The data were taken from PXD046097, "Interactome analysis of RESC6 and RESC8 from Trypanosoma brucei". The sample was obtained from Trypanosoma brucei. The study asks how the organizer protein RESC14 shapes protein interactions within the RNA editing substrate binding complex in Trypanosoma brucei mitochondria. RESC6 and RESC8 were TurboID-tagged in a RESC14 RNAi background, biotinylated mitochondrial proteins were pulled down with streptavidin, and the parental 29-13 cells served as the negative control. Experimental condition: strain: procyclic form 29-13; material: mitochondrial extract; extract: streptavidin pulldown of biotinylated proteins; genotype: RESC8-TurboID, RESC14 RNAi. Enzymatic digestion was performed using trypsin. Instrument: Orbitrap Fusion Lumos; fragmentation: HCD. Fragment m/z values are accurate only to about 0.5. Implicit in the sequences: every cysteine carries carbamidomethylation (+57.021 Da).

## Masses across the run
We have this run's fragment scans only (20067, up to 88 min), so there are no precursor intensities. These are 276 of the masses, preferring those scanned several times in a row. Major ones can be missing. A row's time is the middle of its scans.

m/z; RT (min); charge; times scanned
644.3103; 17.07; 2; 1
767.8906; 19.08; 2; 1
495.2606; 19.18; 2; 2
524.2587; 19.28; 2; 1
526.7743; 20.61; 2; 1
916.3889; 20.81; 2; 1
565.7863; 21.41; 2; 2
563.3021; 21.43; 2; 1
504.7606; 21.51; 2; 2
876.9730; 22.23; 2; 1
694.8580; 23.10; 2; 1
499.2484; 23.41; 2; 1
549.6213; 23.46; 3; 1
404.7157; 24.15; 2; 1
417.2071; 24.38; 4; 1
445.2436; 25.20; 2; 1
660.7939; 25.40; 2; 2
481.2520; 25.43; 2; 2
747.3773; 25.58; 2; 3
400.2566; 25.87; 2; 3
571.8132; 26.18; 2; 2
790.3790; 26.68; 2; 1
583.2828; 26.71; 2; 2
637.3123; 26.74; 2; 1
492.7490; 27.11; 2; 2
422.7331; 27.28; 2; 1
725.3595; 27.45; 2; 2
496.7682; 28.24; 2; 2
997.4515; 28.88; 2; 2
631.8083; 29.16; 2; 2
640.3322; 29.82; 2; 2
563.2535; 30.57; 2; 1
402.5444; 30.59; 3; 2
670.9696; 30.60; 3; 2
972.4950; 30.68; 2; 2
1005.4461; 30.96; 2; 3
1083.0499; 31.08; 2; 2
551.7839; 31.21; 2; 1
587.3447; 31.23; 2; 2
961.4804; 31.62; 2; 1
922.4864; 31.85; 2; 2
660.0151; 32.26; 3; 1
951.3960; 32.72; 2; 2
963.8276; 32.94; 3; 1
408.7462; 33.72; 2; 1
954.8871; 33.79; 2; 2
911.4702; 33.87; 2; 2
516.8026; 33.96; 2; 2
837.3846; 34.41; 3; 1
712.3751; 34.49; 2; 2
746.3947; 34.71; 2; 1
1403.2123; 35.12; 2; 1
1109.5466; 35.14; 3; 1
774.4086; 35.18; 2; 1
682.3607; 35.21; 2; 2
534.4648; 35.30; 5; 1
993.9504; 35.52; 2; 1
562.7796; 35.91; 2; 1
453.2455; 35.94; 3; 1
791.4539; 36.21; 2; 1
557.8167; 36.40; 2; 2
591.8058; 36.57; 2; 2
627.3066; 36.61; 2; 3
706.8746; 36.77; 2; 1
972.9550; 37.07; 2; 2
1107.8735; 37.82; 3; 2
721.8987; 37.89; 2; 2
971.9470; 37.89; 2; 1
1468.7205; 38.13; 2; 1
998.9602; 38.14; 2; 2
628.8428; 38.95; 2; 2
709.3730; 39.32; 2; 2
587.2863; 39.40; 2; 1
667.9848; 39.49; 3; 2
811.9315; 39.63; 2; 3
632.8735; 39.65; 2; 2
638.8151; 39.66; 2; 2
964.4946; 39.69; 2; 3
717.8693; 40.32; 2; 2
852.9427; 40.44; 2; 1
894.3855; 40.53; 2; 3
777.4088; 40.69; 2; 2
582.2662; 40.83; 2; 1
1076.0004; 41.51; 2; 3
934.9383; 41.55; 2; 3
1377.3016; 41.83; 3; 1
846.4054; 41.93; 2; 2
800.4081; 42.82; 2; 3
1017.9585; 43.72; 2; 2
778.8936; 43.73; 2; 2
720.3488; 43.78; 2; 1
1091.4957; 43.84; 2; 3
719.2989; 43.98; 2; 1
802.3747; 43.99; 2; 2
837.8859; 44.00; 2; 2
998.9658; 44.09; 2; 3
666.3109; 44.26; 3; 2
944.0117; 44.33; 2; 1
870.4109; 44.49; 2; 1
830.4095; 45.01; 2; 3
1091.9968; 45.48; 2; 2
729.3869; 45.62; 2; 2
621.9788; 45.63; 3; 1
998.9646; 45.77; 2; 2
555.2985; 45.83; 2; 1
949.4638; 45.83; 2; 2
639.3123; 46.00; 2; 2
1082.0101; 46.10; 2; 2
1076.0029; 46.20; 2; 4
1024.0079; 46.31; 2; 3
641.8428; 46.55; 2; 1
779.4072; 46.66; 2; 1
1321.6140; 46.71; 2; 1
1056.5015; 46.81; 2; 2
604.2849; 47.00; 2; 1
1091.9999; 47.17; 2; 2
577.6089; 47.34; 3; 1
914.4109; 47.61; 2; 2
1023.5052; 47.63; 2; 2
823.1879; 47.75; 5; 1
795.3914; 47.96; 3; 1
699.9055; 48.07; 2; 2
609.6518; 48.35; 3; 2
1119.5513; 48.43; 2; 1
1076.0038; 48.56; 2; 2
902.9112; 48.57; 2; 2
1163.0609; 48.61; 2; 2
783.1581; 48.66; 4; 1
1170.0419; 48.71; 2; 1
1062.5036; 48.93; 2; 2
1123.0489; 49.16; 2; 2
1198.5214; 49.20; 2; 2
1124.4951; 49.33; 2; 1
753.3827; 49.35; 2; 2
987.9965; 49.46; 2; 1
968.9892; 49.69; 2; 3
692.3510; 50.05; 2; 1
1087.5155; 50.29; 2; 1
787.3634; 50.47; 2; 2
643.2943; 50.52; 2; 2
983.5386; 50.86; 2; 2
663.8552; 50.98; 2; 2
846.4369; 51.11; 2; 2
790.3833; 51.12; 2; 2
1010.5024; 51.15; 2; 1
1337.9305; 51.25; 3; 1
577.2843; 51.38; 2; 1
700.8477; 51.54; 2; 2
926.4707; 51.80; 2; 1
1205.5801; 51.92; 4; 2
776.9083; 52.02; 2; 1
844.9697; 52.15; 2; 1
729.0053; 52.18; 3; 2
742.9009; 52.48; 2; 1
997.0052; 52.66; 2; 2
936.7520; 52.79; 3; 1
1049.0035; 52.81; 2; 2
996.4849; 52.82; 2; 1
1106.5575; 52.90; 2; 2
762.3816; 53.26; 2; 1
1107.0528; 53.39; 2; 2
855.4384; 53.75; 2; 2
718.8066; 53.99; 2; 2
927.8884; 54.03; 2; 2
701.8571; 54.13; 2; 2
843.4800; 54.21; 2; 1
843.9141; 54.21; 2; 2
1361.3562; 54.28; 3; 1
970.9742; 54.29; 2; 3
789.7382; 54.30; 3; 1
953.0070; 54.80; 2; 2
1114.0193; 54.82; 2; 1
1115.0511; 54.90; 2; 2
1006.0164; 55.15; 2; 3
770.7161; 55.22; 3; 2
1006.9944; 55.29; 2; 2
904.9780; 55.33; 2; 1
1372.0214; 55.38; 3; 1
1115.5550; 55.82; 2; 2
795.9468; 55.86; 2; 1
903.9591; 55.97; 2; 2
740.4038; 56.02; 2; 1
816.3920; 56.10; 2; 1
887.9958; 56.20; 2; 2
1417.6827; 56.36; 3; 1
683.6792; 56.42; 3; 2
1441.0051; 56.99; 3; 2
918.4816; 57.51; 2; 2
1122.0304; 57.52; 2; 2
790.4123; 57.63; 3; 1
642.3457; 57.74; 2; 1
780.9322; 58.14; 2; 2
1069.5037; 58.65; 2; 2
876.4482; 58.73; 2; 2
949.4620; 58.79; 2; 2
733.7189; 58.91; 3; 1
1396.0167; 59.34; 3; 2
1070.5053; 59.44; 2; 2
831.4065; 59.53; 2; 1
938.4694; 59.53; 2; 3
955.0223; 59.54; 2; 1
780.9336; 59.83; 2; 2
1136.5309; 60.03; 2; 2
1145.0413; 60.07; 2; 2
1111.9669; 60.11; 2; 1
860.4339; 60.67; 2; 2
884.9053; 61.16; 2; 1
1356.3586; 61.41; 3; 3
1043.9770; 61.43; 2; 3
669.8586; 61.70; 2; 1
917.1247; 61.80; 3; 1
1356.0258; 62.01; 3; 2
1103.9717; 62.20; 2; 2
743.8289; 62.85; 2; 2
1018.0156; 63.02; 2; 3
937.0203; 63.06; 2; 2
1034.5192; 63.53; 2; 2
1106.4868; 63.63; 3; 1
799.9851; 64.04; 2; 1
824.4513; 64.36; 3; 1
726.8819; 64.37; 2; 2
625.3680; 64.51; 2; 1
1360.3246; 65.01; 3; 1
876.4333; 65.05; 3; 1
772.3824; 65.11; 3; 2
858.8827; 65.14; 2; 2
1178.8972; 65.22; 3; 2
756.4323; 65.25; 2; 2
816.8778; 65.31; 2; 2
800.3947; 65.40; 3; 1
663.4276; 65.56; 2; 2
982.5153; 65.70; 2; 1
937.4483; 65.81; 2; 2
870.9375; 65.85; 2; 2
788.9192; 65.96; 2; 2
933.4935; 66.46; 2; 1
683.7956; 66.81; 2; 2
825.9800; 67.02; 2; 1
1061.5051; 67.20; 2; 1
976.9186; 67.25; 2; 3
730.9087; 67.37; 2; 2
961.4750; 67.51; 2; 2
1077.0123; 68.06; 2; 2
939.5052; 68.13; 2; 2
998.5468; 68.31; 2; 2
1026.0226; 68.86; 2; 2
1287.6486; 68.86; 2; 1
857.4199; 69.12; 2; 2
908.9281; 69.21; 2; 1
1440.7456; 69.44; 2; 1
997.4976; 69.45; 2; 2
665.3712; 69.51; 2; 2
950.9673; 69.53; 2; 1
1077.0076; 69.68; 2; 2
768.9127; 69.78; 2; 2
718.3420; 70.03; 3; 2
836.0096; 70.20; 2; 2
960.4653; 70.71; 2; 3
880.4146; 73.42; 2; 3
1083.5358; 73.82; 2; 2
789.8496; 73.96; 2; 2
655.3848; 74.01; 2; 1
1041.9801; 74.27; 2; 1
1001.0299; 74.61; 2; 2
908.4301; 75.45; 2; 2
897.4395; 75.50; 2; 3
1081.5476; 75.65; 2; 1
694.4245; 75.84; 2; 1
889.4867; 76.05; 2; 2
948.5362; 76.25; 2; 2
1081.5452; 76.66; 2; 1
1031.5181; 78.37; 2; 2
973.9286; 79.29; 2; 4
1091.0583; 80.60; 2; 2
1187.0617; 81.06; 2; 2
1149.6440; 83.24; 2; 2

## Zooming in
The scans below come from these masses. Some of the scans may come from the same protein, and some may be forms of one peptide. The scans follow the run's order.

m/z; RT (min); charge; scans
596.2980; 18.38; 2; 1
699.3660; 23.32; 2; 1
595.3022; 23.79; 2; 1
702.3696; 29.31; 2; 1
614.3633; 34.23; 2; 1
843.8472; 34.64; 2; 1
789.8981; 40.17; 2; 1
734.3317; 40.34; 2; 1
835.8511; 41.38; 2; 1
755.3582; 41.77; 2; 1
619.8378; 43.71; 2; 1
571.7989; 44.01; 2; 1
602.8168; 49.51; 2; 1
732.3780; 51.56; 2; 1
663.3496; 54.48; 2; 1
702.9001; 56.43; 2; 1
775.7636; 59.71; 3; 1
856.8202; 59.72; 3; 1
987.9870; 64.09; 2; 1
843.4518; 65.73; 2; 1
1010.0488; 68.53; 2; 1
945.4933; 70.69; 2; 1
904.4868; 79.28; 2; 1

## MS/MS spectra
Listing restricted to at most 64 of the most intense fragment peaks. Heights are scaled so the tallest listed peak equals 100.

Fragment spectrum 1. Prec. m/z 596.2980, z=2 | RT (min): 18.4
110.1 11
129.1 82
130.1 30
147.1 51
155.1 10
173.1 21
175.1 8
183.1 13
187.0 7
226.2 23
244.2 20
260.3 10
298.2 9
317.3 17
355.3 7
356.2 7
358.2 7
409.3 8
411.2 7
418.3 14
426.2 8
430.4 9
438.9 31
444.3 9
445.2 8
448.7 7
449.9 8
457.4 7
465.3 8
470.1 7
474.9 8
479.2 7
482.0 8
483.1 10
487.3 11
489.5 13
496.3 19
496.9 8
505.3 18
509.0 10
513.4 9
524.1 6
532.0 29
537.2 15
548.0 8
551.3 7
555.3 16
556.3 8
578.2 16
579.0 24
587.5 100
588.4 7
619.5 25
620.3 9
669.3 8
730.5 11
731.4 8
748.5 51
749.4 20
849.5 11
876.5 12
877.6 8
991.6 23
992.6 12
Matched peaks: [(147.1, "y1+ +K"), (260.3, "y2+ +L"), (317.3, "y3+ +G"), (418.3, "y4+ +T"), (505.3, "y5+ +S"), (619.5, "y6+ +N"), (748.5, "y7+ +E"), (876.5, "y8+ +K"), (438.9, "y8++"), (991.6, "y9+ +D"), (496.3, "y9++"), (532.0, "y10++ +A"), (444.3, "b4+"), (129.1, "y1-H2O+"), (730.5, "y7-H2O+"), (183.1, "b2-H2O+"), (298.2, "b3-H2O+"), (426.2, "b4-H2O+"), (555.3, "b5-H2O+"), (669.3, "b6-H2O+"), (173.1, "a2+"), (487.3, "y5-H2O+ or y9-H2O++"), (587.5, "parent-H2O++"), (620.3, "y6+ isotope"), (749.4, "y7+ isotope"), (877.6, "y8+ isotope"), (992.6, "y9+ isotope")]
Shortlist:
* EADKENSTGLK (prob. 99%)

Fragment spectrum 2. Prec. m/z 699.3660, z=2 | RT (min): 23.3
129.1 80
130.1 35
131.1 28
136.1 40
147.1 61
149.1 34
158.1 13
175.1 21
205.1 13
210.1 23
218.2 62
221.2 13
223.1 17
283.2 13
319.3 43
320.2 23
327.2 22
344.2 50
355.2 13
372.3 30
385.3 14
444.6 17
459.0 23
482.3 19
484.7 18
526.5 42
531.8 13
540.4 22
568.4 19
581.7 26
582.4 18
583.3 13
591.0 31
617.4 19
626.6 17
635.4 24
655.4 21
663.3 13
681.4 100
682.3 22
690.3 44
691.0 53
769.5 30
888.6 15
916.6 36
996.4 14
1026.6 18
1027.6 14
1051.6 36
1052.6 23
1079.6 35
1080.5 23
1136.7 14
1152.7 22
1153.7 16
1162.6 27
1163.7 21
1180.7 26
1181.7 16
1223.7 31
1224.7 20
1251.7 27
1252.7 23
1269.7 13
Matched peaks: [(147.1, "y1+ +K"), (218.2, "y2+ +A"), (319.3, "y3+ +T"), (482.3, "y4+ +Y"), (1026.6, "y9+"), (372.3, "b3+ +SKR"), (769.5, "b7+"), (385.3, "b7++"), (916.6, "b8+ +F"), (459.0, "b8++"), (1079.6, "b9+ +Y"), (540.4, "b9++"), (1180.7, "b10+ +T"), (591.0, "b10++"), (1251.7, "b11+ +A"), (626.6, "b11++"), (129.1, "y1-H2O+"), (355.2, "b3-NH3+"), (1162.6, "b10-H2O+"), (344.2, "a3+"), (888.6, "a8+"), (1152.7, "a10+"), (690.3, "parent-H2O++"), (136.1, "Y immonium"), (1027.6, "y9+ isotope"), (1080.5, "b9+ isotope"), (1163.7, "b10-H2O+ isotope"), (1181.7, "b10+ isotope"), (1252.7, "b11+ isotope")]
Shortlist:
* SKRPNGEFYTAK (prob. 99%)

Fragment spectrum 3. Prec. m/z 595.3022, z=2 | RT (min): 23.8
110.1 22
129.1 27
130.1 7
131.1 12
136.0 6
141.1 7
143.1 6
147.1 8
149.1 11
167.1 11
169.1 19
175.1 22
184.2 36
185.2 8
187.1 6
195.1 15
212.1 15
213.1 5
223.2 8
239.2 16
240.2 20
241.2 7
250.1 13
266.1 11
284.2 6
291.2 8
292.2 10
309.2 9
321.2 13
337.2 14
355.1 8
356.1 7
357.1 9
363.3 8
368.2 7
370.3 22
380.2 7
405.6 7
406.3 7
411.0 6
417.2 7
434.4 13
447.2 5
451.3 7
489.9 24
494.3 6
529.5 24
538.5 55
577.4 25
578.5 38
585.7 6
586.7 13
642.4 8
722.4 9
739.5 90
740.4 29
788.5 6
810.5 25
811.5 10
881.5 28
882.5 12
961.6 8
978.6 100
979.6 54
Matched peaks: [(175.1, "y1+ +R"), (642.4, "y5+"), (739.5, "y6+ +P"), (370.3, "y6++"), (810.5, "y7+ +A"), (881.5, "y8+ +A"), (978.6, "y9+ +P"), (489.9, "y9++"), (538.5, "y10++ +P"), (212.1, "b2+ +NP"), (309.2, "b3+ +P"), (380.2, "b4+ +A"), (451.3, "b5+ +A"), (722.4, "y6-NH3+"), (961.6, "y9-NH3+"), (195.1, "b2-NH3+"), (291.2, "b3-H2O+"), (292.2, "b3-NH3+"), (363.3, "b4-NH3+"), (434.4, "b5-NH3+"), (184.2, "a2+"), (110.1, "H immonium"), (740.4, "y6+ isotope"), (811.5, "y7+ isotope"), (882.5, "y8+ isotope"), (979.6, "y9+ isotope")]
Shortlist:
* NPPAAPIGCHR (prob. 99%)

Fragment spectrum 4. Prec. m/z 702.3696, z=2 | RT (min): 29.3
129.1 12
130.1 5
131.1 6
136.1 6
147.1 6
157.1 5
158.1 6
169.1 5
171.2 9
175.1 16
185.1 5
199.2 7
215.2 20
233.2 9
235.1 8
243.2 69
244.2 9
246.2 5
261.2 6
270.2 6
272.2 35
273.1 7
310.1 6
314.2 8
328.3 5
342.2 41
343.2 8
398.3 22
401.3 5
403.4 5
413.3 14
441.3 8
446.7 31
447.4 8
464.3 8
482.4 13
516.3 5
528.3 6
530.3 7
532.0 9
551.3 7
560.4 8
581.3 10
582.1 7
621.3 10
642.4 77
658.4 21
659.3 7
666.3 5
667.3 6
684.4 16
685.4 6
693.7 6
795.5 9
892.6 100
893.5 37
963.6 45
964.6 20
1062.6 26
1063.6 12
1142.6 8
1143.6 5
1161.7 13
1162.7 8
Matched peaks: [(175.1, "y1+ +R"), (272.2, "y2+ +P"), (401.3, "y3+ +E"), (530.3, "y4+ +E"), (658.4, "y5+ +Q"), (795.5, "y6+ +H"), (398.3, "y6++"), (892.6, "y7+ +P"), (446.7, "y7++"), (963.6, "y8+ +A"), (482.4, "y8++"), (1062.6, "y9+ +V"), (532.0, "y9++"), (1161.7, "y10+ +V"), (581.3, "y10++"), (243.2, "b2+ +LE"), (342.2, "b3+ +V"), (441.3, "b4+ +V"), (157.1, "y1-H2O+"), (158.1, "y1-NH3+"), (215.2, "a2+"), (314.2, "a3+"), (413.3, "a4+"), (659.3, "y5+ isotope"), (893.5, "y7+ isotope"), (964.6, "y8+ isotope"), (1063.6, "y9+ isotope"), (1162.7, "y10+ isotope")]
Shortlist:
* LEVVAPHQEEPR (prob. 99%)

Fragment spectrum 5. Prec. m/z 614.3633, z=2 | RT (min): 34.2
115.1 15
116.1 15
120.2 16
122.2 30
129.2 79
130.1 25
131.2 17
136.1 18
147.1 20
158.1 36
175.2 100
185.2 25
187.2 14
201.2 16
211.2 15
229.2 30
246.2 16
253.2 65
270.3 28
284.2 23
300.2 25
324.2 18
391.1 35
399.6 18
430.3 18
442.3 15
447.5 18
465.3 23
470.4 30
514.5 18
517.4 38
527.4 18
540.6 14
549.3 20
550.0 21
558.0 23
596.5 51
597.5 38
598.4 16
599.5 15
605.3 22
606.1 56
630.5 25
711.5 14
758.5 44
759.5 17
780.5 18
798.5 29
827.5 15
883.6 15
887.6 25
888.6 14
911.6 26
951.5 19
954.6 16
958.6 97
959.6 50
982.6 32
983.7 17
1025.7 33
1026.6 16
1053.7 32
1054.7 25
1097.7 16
Matched peaks: [(175.2, "y1+ +R"), (246.2, "y2+ +A"), (430.3, "y4+ +LA"), (517.4, "y5+ +S"), (630.5, "y6+ +I"), (758.5, "y7+ +Q"), (887.6, "y8+ +E"), (958.6, "y9+ +A"), (558.0, "y10++ +R"), (270.3, "b2+ +LR"), (470.4, "b4+ +AE"), (711.5, "b6+ +QI"), (798.5, "b7+ +S"), (911.6, "b8+ +L"), (982.6, "b9+ +A"), (1053.7, "b10+ +A"), (158.1, "y1-NH3+"), (229.2, "y2-NH3+"), (300.2, "y3-NH3+"), (1097.7, "y10-NH3+"), (253.2, "b2-NH3+"), (324.2, "b3-NH3+"), (780.5, "b7-H2O+"), (442.3, "a4+"), (883.6, "a8+"), (954.6, "a9+"), (759.5, "y7+ isotope"), (888.6, "y8+ isotope"), (959.6, "y9+ isotope"), (983.7, "b9+ isotope"), (1054.7, "b10+ isotope")]
Shortlist:
* LRAEQISLAAR (prob. 99%)

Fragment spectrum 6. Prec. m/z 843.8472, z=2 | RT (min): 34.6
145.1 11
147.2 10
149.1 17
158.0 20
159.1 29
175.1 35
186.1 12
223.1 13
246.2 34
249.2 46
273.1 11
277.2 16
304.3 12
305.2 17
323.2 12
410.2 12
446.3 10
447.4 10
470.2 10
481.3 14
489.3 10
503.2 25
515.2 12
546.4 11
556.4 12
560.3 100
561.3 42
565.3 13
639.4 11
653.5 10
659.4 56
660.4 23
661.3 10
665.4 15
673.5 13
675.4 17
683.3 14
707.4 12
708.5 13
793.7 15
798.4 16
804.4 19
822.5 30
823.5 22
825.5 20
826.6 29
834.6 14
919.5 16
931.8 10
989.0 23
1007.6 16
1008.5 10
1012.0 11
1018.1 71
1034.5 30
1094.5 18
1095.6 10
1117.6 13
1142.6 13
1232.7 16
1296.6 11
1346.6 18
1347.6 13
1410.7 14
Matched peaks: [(175.1, "y1+ +R"), (304.3, "y2+ +E"), (546.4, "y4+ +EL"), (675.4, "y5+ +E"), (804.4, "y6+ +E"), (919.5, "y7+ +D"), (1034.5, "y8+ +D"), (1296.6, "y10+ +DM[Oxidation]"), (1410.7, "y11+ +N"), (277.2, "b2+ +YL"), (653.5, "b5+ +NDM[Oxidation]"), (158.0, "y1-NH3+"), (489.3, "b4-NH3+"), (249.2, "a2+")]
Shortlist:
* YLNDM[Oxidation]DDEEELER (prob. 99%)

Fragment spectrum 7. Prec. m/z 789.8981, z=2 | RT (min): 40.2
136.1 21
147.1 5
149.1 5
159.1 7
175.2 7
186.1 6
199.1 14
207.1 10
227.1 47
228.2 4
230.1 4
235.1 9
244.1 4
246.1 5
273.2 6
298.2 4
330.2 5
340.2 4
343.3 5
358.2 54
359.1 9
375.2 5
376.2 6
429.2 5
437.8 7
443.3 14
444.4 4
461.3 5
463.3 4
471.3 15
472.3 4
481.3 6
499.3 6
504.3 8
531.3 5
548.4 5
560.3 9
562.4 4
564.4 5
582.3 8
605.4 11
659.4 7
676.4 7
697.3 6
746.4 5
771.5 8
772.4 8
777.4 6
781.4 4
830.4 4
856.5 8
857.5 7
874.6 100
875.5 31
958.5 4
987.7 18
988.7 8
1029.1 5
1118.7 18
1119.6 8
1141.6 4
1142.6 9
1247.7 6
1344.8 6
Matched peaks: [(147.1, "y1+ +K"), (376.2, "y3+ +TQ"), (504.3, "y4+ +Q"), (605.4, "y5+ +T"), (676.4, "y6+ +A"), (777.4, "y7+ +T"), (874.6, "y8+ +P"), (437.8, "y8++"), (987.7, "y9+ +L"), (1118.7, "y10+ +M"), (1247.7, "y11+ +E"), (1344.8, "y12+ +P"), (235.1, "b2+ +YA"), (461.3, "b4+ +PE"), (358.2, "y3-H2O+"), (659.4, "y6-NH3+"), (856.5, "y8-H2O+"), (443.3, "b4-H2O+"), (207.1, "a2+"), (564.4, "a5+"), (359.1, "y3-H2O+ isotope"), (444.4, "b4-H2O+ isotope"), (875.5, "y8+ isotope"), (988.7, "y9+ isotope"), (1119.6, "y10+ isotope")]
Shortlist:
* YAPEMLPTATQTQK (prob. 99%)

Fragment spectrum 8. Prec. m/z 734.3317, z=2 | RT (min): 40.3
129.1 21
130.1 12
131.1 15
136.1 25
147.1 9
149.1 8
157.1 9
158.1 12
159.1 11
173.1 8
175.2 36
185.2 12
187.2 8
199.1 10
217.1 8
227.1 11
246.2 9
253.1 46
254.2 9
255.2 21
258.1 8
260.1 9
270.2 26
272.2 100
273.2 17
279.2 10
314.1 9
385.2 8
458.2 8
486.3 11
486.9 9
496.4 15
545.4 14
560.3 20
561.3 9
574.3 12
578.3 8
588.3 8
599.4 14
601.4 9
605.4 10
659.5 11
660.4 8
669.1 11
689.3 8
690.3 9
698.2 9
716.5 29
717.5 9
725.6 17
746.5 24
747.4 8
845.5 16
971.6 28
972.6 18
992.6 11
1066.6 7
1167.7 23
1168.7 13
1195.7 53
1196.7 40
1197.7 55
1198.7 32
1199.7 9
Matched peaks: [(175.2, "y1+ +R"), (574.3, "y4+ +YVH"), (689.3, "y5+ +D"), (746.5, "y6+ +G"), (845.5, "y7+ +V"), (992.6, "y8+ +F"), (260.1, "b3+ +SGD"), (157.1, "y1-H2O+"), (158.1, "y1-NH3+"), (458.2, "b5-H2O+"), (725.6, "parent-H2O++"), (136.1, "Y immonium"), (747.4, "y6+ isotope")]
Shortlist:
* SGDTDFVGDYVHR (prob. 99%)

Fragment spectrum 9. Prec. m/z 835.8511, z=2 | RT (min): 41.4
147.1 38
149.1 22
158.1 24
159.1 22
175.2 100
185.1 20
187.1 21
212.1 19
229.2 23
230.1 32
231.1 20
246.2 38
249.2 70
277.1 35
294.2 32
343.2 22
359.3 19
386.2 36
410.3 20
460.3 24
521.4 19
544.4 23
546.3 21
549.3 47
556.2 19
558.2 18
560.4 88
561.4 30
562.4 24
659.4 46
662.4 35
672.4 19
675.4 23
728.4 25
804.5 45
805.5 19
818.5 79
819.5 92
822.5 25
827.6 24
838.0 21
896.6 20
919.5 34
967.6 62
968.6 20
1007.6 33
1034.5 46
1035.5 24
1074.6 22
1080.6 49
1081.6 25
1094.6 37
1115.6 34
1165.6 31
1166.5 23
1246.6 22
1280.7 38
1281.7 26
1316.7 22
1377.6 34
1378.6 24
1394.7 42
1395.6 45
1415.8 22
Relative to scan 6, the neutral mass is about 15.99 Da lighter. Recurring here: scan 6's b2+, y1+, y4+, y5+, y6+, y7+ and y8+. Moved by the same mass: that scan's y10+ to 1280.7, y11+ to 1394.7.
Matched peaks: [(175.2, "y1+ +R"), (546.3, "y4+ +ELE"), (675.4, "y5+ +E"), (804.5, "y6+ +E"), (919.5, "y7+ +D"), (460.3, "y7++"), (1034.5, "y8+ +D"), (1165.6, "y9+ +M"), (1280.7, "y10+ +D"), (1394.7, "y11+ +N"), (277.1, "b2+ +YL"), (158.1, "y1-NH3+"), (249.2, "a2+"), (805.5, "y6+ isotope"), (1035.5, "y8+ isotope"), (1166.5, "y9+ isotope"), (1281.7, "y10+ isotope"), (1395.6, "y11+ isotope")]
Shortlist:
* YLNDMDDEEELER (prob. 99%)

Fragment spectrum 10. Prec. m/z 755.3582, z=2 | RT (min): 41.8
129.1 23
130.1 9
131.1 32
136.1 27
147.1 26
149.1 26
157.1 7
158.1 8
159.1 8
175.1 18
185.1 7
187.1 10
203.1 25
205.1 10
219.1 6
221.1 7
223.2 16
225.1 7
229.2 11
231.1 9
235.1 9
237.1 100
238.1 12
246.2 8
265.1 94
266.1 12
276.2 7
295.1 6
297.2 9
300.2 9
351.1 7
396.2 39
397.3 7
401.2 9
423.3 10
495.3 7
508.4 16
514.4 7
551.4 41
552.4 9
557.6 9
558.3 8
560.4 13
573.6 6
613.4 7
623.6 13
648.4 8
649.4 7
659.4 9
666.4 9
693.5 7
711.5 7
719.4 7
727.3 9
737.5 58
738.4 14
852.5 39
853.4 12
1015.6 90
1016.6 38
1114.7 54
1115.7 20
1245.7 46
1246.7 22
Matched peaks: [(175.1, "y1+ +R"), (276.2, "y2+ +T"), (423.3, "y3+ +F"), (551.4, "y4+ +K"), (666.4, "y5+ +D"), (737.5, "y6+ +A"), (852.5, "y7+ +D"), (1015.6, "y8+ +Y"), (508.4, "y8++"), (1114.7, "y9+ +V"), (1245.7, "y10+ +M"), (623.6, "y10++"), (265.1, "b2+ +TY"), (396.2, "b3+ +M"), (495.3, "b4+ +V"), (648.4, "y5-H2O+"), (719.4, "y6-H2O+"), (237.1, "a2+"), (136.1, "Y immonium"), (397.3, "b3+ isotope"), (552.4, "y4+ isotope"), (738.4, "y6+ isotope"), (853.4, "y7+ isotope"), (1016.6, "y8+ isotope"), (1115.7, "y9+ isotope"), (1246.7, "y10+ isotope")]
Shortlist:
* TYMVYDADKFTR (prob. 99%)

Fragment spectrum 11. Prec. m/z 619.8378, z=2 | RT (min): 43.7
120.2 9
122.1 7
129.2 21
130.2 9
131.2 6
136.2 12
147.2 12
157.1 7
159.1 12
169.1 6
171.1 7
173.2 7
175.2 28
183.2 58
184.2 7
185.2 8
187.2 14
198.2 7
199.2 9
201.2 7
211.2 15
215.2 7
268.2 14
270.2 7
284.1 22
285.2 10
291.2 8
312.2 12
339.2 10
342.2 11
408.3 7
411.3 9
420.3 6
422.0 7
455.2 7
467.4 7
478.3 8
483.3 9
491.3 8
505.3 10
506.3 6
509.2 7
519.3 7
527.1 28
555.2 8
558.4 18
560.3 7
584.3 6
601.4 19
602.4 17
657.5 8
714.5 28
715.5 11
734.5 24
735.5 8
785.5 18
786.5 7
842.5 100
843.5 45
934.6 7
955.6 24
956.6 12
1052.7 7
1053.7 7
Matched peaks: [(175.2, "y1+ +R"), (312.2, "y2+ +H"), (411.3, "y3+ +V"), (558.4, "y4+ +F"), (657.5, "y5+ +V"), (714.5, "y6+ +G"), (785.5, "y7+ +A"), (842.5, "y8+ +G"), (422.0, "y8++"), (955.6, "y9+ +I"), (478.3, "y9++"), (1052.7, "y10+ +P"), (527.1, "y10++"), (187.2, "b2+ +DA"), (284.1, "b3+ +P"), (157.1, "y1-H2O+"), (169.1, "b2-H2O+"), (159.1, "a2+"), (120.2, "F immonium"), (715.5, "y6+ isotope"), (786.5, "y7+ isotope"), (843.5, "y8+ isotope"), (956.6, "y9+ isotope")]
Shortlist:
* DAPIGAGVFVHR (prob. 99%)

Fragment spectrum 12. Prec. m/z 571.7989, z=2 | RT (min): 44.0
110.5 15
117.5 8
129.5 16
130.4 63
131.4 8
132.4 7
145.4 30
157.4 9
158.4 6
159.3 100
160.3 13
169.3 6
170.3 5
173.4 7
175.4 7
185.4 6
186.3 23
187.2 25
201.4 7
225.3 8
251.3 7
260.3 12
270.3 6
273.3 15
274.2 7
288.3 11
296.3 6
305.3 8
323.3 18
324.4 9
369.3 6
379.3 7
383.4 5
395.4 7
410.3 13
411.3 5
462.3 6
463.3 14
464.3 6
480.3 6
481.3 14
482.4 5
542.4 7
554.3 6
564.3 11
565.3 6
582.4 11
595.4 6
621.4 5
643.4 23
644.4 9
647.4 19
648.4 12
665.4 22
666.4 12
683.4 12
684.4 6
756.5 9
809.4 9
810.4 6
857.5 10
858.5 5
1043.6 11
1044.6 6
Matched peaks: [(175.4, "y1+ +R"), (395.4, "y3+ +YG"), (542.4, "y4+ +F"), (643.4, "y5+ +T"), (756.5, "y6+ +I"), (857.5, "y7+ +T"), (1043.6, "y9+ +GE"), (157.4, "b2+ +VG"), (369.3, "b4-H2O+"), (644.4, "y5+ isotope"), (858.5, "y7+ isotope"), (1044.6, "y9+ isotope")]
Shortlist:
* VGETITFYGR (prob. 90%)

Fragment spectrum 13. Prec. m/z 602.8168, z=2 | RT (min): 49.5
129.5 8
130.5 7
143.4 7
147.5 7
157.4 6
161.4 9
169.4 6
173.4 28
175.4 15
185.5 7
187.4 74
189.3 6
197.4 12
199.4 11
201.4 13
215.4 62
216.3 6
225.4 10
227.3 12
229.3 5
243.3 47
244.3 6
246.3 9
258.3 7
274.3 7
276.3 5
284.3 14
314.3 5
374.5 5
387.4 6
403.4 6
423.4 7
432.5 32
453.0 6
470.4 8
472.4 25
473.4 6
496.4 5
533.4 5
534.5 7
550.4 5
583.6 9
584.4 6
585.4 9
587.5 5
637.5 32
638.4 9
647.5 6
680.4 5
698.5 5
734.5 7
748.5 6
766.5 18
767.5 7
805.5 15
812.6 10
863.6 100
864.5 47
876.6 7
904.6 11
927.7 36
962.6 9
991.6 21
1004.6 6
Matched peaks: [(175.4, "y1+ +R"), (403.4, "y3+ +VE"), (637.5, "y5+ +SF"), (766.5, "y6+ +E"), (863.6, "y7+ +P"), (432.5, "y7++"), (962.6, "y8+ +V"), (243.3, "b2+ +EL"), (533.4, "y4-NH3+"), (748.5, "y6-H2O+"), (225.4, "b2-H2O+"), (215.4, "a2+"), (314.3, "a3+"), (638.4, "y5+ isotope"), (767.5, "y6+ isotope"), (864.5, "y7+ isotope")]
Shortlist:
* ELVPESFVER (prob. 99%)

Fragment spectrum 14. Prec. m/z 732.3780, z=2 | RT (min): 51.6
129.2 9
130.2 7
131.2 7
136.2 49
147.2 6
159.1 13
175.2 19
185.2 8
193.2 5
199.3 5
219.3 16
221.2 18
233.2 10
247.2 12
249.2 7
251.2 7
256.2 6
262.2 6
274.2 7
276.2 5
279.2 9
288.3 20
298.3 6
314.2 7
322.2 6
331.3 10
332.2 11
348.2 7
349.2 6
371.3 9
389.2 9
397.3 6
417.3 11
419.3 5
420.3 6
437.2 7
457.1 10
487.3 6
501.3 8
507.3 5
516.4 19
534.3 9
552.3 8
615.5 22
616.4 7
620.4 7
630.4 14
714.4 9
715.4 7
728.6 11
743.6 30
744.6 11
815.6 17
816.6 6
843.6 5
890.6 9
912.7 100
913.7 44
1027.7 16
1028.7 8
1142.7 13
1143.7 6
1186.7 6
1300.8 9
Matched peaks: [(175.2, "y1+ +R"), (288.3, "y2+ +L"), (417.3, "y3+ +E"), (516.4, "y4+ +V"), (615.5, "y5+ +V"), (728.6, "y6+ +L"), (815.6, "y7+ +S"), (912.7, "y8+ +P"), (457.1, "y8++"), (1027.7, "y9+ +D"), (1142.7, "y10+ +D"), (1300.8, "y12+ +GT"), (221.2, "b2+ +YG"), (322.2, "b3+ +T"), (437.2, "b4+ +D"), (552.3, "b5+ +D"), (419.3, "b4-H2O+"), (534.3, "b5-H2O+"), (193.2, "a2+"), (616.4, "y5+ isotope"), (816.6, "y7+ isotope"), (913.7, "y8+ isotope"), (1028.7, "y9+ isotope"), (1143.7, "y10+ isotope")]
Shortlist:
* YGTDDPSLVVELR (prob. 99%)

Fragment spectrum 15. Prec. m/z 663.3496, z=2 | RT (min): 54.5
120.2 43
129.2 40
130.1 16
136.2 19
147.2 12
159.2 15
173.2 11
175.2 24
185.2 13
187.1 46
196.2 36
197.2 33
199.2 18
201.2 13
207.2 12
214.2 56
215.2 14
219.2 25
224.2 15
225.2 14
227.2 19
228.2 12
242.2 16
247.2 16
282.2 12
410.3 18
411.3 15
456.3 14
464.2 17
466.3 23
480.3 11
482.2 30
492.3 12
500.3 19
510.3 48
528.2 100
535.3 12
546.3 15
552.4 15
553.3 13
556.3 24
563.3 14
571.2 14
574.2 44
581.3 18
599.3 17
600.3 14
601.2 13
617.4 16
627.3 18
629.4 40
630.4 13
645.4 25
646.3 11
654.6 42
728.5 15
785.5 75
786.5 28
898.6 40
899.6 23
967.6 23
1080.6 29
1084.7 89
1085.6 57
Matched peaks: [(175.2, "y1+ +R"), (466.3, "y4+ +FGS"), (629.4, "y5+ +Y"), (728.5, "y6+ +V"), (785.5, "y7+ +G"), (898.6, "y8+ +L"), (1084.7, "y10+ +GE"), (242.2, "b2+ +QI"), (224.2, "b2-H2O+"), (282.2, "b3-NH3+"), (410.3, "b4-H2O+"), (581.3, "b6-NH3+"), (214.2, "a2+"), (654.6, "parent-H2O++"), (120.2, "F immonium"), (136.2, "Y immonium"), (630.4, "y5+ isotope"), (786.5, "y7+ isotope"), (899.6, "y8+ isotope"), (1085.6, "y10+ isotope")]
Shortlist:
* QIGELGVYFGSR (prob. 99%)

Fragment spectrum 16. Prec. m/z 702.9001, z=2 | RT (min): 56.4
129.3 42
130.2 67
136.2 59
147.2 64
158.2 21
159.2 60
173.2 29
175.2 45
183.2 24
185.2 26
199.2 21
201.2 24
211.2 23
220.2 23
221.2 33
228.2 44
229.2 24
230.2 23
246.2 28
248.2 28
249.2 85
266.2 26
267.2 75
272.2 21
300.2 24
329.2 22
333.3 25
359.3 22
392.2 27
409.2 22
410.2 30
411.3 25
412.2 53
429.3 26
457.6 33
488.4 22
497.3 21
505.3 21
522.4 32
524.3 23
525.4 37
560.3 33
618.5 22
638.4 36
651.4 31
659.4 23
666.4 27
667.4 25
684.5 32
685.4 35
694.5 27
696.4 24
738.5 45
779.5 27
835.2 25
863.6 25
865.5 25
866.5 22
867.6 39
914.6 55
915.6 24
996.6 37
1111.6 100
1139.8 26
Matched peaks: [(147.2, "y1+ +K"), (246.2, "y2+ +V"), (359.3, "y3+ +L"), (522.4, "y4+ +Y"), (651.4, "y5+ +E"), (863.6, "y7+ +LV"), (1139.8, "y9+ +YL"), (266.2, "b2+ +QH"), (429.3, "b3+ +Y"), (129.3, "y1-H2O+"), (228.2, "y2-H2O+"), (505.3, "y4-NH3+"), (248.2, "b2-H2O+"), (249.2, "b2-NH3+"), (412.2, "b3-NH3+"), (524.3, "b4-H2O+"), (525.4, "b4-NH3+"), (865.5, "b7-H2O+"), (136.2, "Y immonium")]
Shortlist:
* QHYLLVEYLVK (prob. 99%)

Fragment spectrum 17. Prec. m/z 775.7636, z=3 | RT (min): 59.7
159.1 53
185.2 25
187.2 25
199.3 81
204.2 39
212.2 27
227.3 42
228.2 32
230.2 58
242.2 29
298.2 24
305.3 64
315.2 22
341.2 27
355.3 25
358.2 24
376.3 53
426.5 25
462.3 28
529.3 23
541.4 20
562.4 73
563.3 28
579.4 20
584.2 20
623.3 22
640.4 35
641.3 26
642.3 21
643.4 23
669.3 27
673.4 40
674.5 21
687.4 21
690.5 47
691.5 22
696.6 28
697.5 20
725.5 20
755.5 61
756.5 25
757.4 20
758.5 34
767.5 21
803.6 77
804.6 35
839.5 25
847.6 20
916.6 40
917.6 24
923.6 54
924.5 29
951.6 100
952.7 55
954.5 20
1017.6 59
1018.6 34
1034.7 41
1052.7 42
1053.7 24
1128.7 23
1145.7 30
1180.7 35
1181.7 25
Matched peaks: [(204.2, "y2+ +GK"), (305.3, "y3+ +T"), (376.3, "y4+ +A"), (562.4, "y5+ +W"), (690.5, "y6+ +Q"), (803.6, "y7+ +L"), (916.6, "y8+ +L"), (1017.6, "y9+ +T"), (1145.7, "y10+ +Q"), (227.3, "b2+ +IL"), (355.3, "b3+ +Q"), (640.4, "b5+ +ER"), (755.5, "b6+ +D"), (951.6, "b8+ +PV"), (1052.7, "b9+ +T"), (1180.7, "b10+ +Q"), (187.2, "y2-NH3+"), (358.2, "y4-H2O+"), (673.4, "y6-NH3+"), (623.3, "b5-NH3+"), (1034.7, "b9-H2O+"), (696.6, "b12-H2O++"), (199.3, "a2+"), (159.1, "W immonium"), (563.3, "y5+ isotope"), (674.5, "y6-NH3+ isotope"), (691.5, "y6+ isotope"), (756.5, "b6+ isotope"), (804.6, "y7+ isotope"), (917.6, "y8+ isotope"), (952.7, "b8+ isotope"), (1018.6, "y9+ isotope"), (1053.7, "b9+ isotope"), (1181.7, "b10+ isotope")]
Shortlist:
* ILQERDPVTQQTLLQWATGK (prob. 99%)

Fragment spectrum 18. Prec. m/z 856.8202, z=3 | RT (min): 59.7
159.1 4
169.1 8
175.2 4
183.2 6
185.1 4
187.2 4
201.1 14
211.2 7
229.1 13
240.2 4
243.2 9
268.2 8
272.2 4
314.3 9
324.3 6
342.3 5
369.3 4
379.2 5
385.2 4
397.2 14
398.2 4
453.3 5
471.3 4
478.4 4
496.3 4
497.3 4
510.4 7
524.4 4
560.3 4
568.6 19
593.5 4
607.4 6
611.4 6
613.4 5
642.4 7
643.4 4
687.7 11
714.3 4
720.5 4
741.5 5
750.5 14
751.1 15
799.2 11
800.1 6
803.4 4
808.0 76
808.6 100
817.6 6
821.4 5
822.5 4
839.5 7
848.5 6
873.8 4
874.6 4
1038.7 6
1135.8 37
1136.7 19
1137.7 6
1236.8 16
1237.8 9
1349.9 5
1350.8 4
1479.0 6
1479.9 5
Matched peaks: [(642.4, "y6+"), (741.5, "y7+ +V"), (1038.7, "y10+ +PTV"), (1135.8, "y11+ +P"), (568.6, "y11++"), (1236.8, "y12+ +T"), (1349.9, "y13+ +I"), (1479.0, "y14+ +E"), (873.8, "y17++ +PAV"), (229.1, "b2+ +EV"), (342.3, "b3+ +L"), (471.3, "b4+ +E"), (613.4, "b6+ +AA"), (808.0, "y24-H2O+++"), (211.2, "b2-H2O+"), (324.3, "b3-H2O+"), (453.3, "b4-H2O+"), (524.4, "b5-H2O+"), (314.3, "a3+"), (201.1, "a2+ or y2-NH3+"), (1136.7, "y11+ isotope"), (1237.8, "y12+ isotope"), (1350.8, "y13+ isotope"), (1479.9, "y14+ isotope")]
Shortlist:
* EVLEAAPLPAVEITPPTVVHTSVAK (prob. 99%)

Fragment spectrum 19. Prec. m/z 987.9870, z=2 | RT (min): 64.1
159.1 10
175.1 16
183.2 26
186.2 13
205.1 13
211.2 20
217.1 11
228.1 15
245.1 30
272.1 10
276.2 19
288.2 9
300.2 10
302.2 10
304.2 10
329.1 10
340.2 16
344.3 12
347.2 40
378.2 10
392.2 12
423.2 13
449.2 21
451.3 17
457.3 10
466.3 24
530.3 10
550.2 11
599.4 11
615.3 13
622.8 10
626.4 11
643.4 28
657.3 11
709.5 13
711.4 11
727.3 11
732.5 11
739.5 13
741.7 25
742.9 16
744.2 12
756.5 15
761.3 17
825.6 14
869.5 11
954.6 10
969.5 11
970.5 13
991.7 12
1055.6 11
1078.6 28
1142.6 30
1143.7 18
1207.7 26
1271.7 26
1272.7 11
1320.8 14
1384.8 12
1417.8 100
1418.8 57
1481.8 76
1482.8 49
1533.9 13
Matched peaks: [(175.1, "y1+ +R"), (288.2, "y2+ +L"), (451.3, "y3+ +Y"), (825.6, "y6+ +M[Oxidation]QV"), (954.6, "y7+ +E"), (1055.6, "y8+ +T"), (1142.6, "y9+ +S"), (1271.7, "y10+ +E"), (1384.8, "y11+ +L"), (1481.8, "y12+ +P"), (741.7, "y12++"), (347.2, "b4+"), (272.1, "b3-H2O+"), (329.1, "b4-H2O+"), (466.3, "a5+"), (1143.7, "y9+ isotope"), (1272.7, "y10+ isotope"), (1482.8, "y12+ isotope")]
Shortlist:
* AAFGFPLESTEM[Oxidation]QVYLR (prob. 99%)

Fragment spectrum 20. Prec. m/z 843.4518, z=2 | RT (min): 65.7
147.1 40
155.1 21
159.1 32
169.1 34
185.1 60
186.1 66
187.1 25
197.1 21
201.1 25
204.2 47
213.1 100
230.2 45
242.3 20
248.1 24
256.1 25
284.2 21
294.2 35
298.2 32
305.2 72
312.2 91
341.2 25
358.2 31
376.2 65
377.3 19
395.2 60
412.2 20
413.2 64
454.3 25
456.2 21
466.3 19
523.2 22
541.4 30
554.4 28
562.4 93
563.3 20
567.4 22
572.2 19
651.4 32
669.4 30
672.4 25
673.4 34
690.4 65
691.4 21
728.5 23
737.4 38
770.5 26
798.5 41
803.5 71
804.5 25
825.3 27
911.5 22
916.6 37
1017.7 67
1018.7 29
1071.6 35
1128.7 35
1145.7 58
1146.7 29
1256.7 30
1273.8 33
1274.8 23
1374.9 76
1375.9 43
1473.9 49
Against scan 17, this peptide measures about 639.38 Da lighter. Shared peaks include scan 17's y3+, y4+, y5+, y6+, y7+, y8+, y9+ and y10+. Shifted by that mass: that scan's b8+ to 312.2 (b3+ here), b9+ to 413.2 (b4+ here), b10+ to 541.4 (b5+ here).
Matched peaks: [(147.1, "y1+ +K"), (204.2, "y2+ +G"), (305.2, "y3+ +T"), (376.2, "y4+ +A"), (562.4, "y5+ +W"), (690.4, "y6+ +Q"), (803.5, "y7+ +L"), (916.6, "y8+ +L"), (1017.7, "y9+ +T"), (1145.7, "y10+ +Q"), (1273.8, "y11+ +Q"), (1374.9, "y12+ +T"), (1473.9, "y13+ +V"), (737.4, "y13++"), (213.1, "b2+ +DP"), (312.2, "b3+ +V"), (413.2, "b4+ +T"), (541.4, "b5+ +Q"), (669.4, "b6+ +Q"), (770.5, "b7+ +T"), (186.1, "y2-H2O+"), (672.4, "y6-H2O+"), (1256.7, "y11-NH3+"), (728.5, "y13-H2O++"), (294.2, "b3-H2O+"), (395.2, "b4-H2O+"), (523.2, "b5-H2O+"), (651.4, "b6-H2O+"), (185.1, "a2+"), (284.2, "a3+"), (159.1, "W immonium"), (377.3, "y4+ isotope"), (563.3, "y5+ isotope"), (691.4, "y6+ isotope"), (804.5, "y7+ isotope"), (1018.7, "y9+ isotope"), (1146.7, "y10+ isotope"), (1274.8, "y11+ isotope"), (1375.9, "y12+ isotope")]
Shortlist:
* DPVTQQTLLQWATGK (prob. 99%)

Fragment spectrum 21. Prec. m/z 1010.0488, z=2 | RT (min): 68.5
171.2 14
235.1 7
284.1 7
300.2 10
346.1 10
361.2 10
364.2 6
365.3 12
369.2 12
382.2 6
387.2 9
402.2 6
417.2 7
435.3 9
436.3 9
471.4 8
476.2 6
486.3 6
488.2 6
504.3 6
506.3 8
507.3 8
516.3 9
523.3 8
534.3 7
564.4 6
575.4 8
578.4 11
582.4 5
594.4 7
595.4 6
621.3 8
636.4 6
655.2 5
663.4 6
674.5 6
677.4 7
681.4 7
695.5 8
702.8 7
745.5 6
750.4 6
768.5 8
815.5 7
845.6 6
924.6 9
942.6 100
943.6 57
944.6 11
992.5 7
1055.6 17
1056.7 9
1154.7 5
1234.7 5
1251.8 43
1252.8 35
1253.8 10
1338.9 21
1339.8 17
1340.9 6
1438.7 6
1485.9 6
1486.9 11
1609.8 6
Matched peaks: [(507.3, "y5+"), (578.4, "y6+ +A"), (677.4, "y7+ +V"), (845.6, "y9+ +PA"), (942.6, "y10+ +P"), (1055.6, "y11+ +L"), (1154.7, "y12+ +V"), (1251.8, "y13+ +P"), (1338.9, "y14+ +S"), (1485.9, "y15+ +F"), (171.2, "b2+ +AV"), (300.2, "b3+ +E"), (387.2, "b4+ +S"), (534.3, "b5+ +F"), (681.4, "b6+ +F"), (768.5, "b7+ +S"), (402.2, "y4-H2O+"), (924.6, "y10-H2O+"), (1234.7, "y13-NH3+"), (369.2, "b4-H2O+"), (516.3, "b5-H2O+"), (663.4, "b6-H2O+"), (750.4, "b7-H2O+"), (506.3, "a5+"), (943.6, "y10+ isotope"), (1056.7, "y11+ isotope"), (1252.8, "y13+ isotope"), (1339.8, "y14+ isotope")]
Shortlist:
* AVESFFSPVLPPAVASATTK (prob. 99%)

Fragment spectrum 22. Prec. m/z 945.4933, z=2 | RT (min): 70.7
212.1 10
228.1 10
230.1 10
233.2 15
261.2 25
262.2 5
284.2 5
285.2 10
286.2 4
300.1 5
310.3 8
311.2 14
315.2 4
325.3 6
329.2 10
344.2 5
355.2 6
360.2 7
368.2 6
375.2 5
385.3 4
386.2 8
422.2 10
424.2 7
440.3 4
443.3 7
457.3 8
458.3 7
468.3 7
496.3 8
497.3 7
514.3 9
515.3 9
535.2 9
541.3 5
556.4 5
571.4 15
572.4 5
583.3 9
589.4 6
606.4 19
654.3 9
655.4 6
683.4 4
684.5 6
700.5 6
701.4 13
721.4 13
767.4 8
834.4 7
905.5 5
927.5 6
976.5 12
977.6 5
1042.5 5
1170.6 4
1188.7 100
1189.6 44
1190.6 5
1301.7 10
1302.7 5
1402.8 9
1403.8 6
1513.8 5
Matched peaks: [(262.2, "y2+ +DK"), (422.2, "y3+ +C"), (535.2, "y4+ +L"), (606.4, "y5+ +A"), (721.4, "y6+ +D"), (834.4, "y7+ +L"), (905.5, "y8+ +A"), (976.5, "y9+ +A"), (1188.7, "y11+ +PD"), (1301.7, "y12+ +I"), (1402.8, "y13+ +T"), (261.2, "b2+ +LF"), (360.2, "b3+ +V"), (589.4, "b5+ +QT"), (1170.6, "y11-H2O+"), (1513.8, "y14-NH3+"), (571.4, "b5-H2O+"), (684.5, "b6-H2O+"), (233.2, "a2+"), (977.6, "y9+ isotope"), (1189.6, "y11+ isotope"), (1302.7, "y12+ isotope"), (1403.8, "y13+ isotope")]
Shortlist:
* LFVQTIPDAALDALCDK (prob. 99%)

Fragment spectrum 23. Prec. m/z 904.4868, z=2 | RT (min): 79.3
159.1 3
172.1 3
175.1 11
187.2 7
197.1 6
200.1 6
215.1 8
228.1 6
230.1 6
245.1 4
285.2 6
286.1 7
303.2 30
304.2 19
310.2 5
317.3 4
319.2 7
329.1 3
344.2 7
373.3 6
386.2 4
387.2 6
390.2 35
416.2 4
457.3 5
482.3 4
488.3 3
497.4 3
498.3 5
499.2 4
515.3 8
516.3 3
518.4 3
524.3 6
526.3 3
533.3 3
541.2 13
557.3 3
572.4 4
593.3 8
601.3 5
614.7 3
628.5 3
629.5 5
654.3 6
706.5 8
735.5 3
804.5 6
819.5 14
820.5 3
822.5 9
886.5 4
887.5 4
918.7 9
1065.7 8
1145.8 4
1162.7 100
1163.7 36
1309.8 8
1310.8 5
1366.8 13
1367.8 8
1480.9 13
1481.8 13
Matched peaks: [(175.1, "y1+ +R"), (304.2, "y2+ +E"), (593.3, "y5+ +SSD"), (706.5, "y6+ +L"), (819.5, "y7+ +I"), (918.7, "y8+ +V"), (1065.7, "y9+ +F"), (1162.7, "y10+ +P"), (1309.8, "y11+ +F"), (1366.8, "y12+ +G"), (1480.9, "y13+ +N"), (215.1, "b2+ +LT"), (488.3, "y4-H2O+"), (310.2, "b3-H2O+"), (482.3, "b5-NH3+"), (628.5, "b6-H2O+"), (629.5, "b6-NH3+"), (187.2, "a2+"), (820.5, "y7+ isotope"), (1163.7, "y10+ isotope"), (1310.8, "y11+ isotope"), (1367.8, "y12+ isotope"), (1481.8, "y13+ isotope")]
Shortlist:
* LTINGFPFVILSSDER (prob. 99%)

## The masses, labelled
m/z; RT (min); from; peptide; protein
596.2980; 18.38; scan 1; EADKENSTGLK; DM10 domain-containing protein (Q387A9)
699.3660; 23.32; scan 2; SKRPNGEFYTAK; DM10 domain-containing protein (Q387A9)
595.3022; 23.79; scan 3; NPPAAPIGCHR; DM10 domain-containing protein (Q387A9)
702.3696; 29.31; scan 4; LEVVAPHQEEPR; Tb07.21H15.560
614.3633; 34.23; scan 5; LRAEQISLAAR; DM10 domain-containing protein (Q387A9)
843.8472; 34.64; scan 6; YLNDM[Oxidation]DDEEELER; Tb07.21H15.560
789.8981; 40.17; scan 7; YAPEMLPTATQTQK; DM10 domain-containing protein (Q387A9)
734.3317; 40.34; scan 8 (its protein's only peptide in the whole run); SGDTDFVGDYVHR; Uncharacterized protein (Q38BN8) (rests on one peptide)
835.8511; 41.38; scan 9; YLNDMDDEEELER; Tb07.21H15.560
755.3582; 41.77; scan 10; TYMVYDADKFTR; DM10 domain-containing protein (Q387A9)
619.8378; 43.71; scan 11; DAPIGAGVFVHR; Tb07.21H15.560
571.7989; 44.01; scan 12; VGETITFYGR; DM10 domain-containing protein (Q387A9)
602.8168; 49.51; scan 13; ELVPESFVER; DM10 domain-containing protein (Q387A9)
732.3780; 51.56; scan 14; YGTDDPSLVVELR; Tb07.21H15.560
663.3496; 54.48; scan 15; QIGELGVYFGSR; Tb07.21H15.560
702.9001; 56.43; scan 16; QHYLLVEYLVK; Tb07.21H15.560
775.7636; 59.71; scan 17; ILQERDPVTQQTLLQWATGK; Tb07.21H15.560
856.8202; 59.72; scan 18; EVLEAAPLPAVEITPPTVVHTSVAK; Tb08.29H22.870
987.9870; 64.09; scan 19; AAFGFPLESTEM[Oxidation]QVYLR; Tb07.21H15.560
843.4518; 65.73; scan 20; DPVTQQTLLQWATGK; Tb07.21H15.560
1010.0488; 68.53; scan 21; AVESFFSPVLPPAVASATTK; Tb08.29H22.870
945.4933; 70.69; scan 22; LFVQTIPDAALDALCDK; DM10 domain-containing protein (Q387A9)
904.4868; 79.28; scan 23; LTINGFPFVILSSDER; DM10 domain-containing protein (Q387A9)

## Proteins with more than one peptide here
- Scans 1, 2, 3, 5, 7, 10, 12, 13, 22 and 23: 10 peptides of DM10 domain-containing protein (Tb11.47.0006, Q387A9). These scans cover residues 69-82, 103-112, 167-188, 383-393, 474-485, 493-508, 549-559, 644-654 and 699-715 of its 752 residues.
- Scans 4, 6, 9, 11, 14, 15, 16, 17, 19 and 20: 9 peptides of Phosphatidylinositol 4-phosphate 5-kinase (Tb07.21H15.560, Q57XR1). These scans cover residues 63-106, 111-127, 226-237, 380-391, 426-437 and 533-545 of its 823 residues.
- Scans 18 and 21: 2 peptides of CH-like domain-containing protein (Tb08.29H22.870, Q57VY9). These scans cover residues 117-141 and 727-746 of its 1009 residues.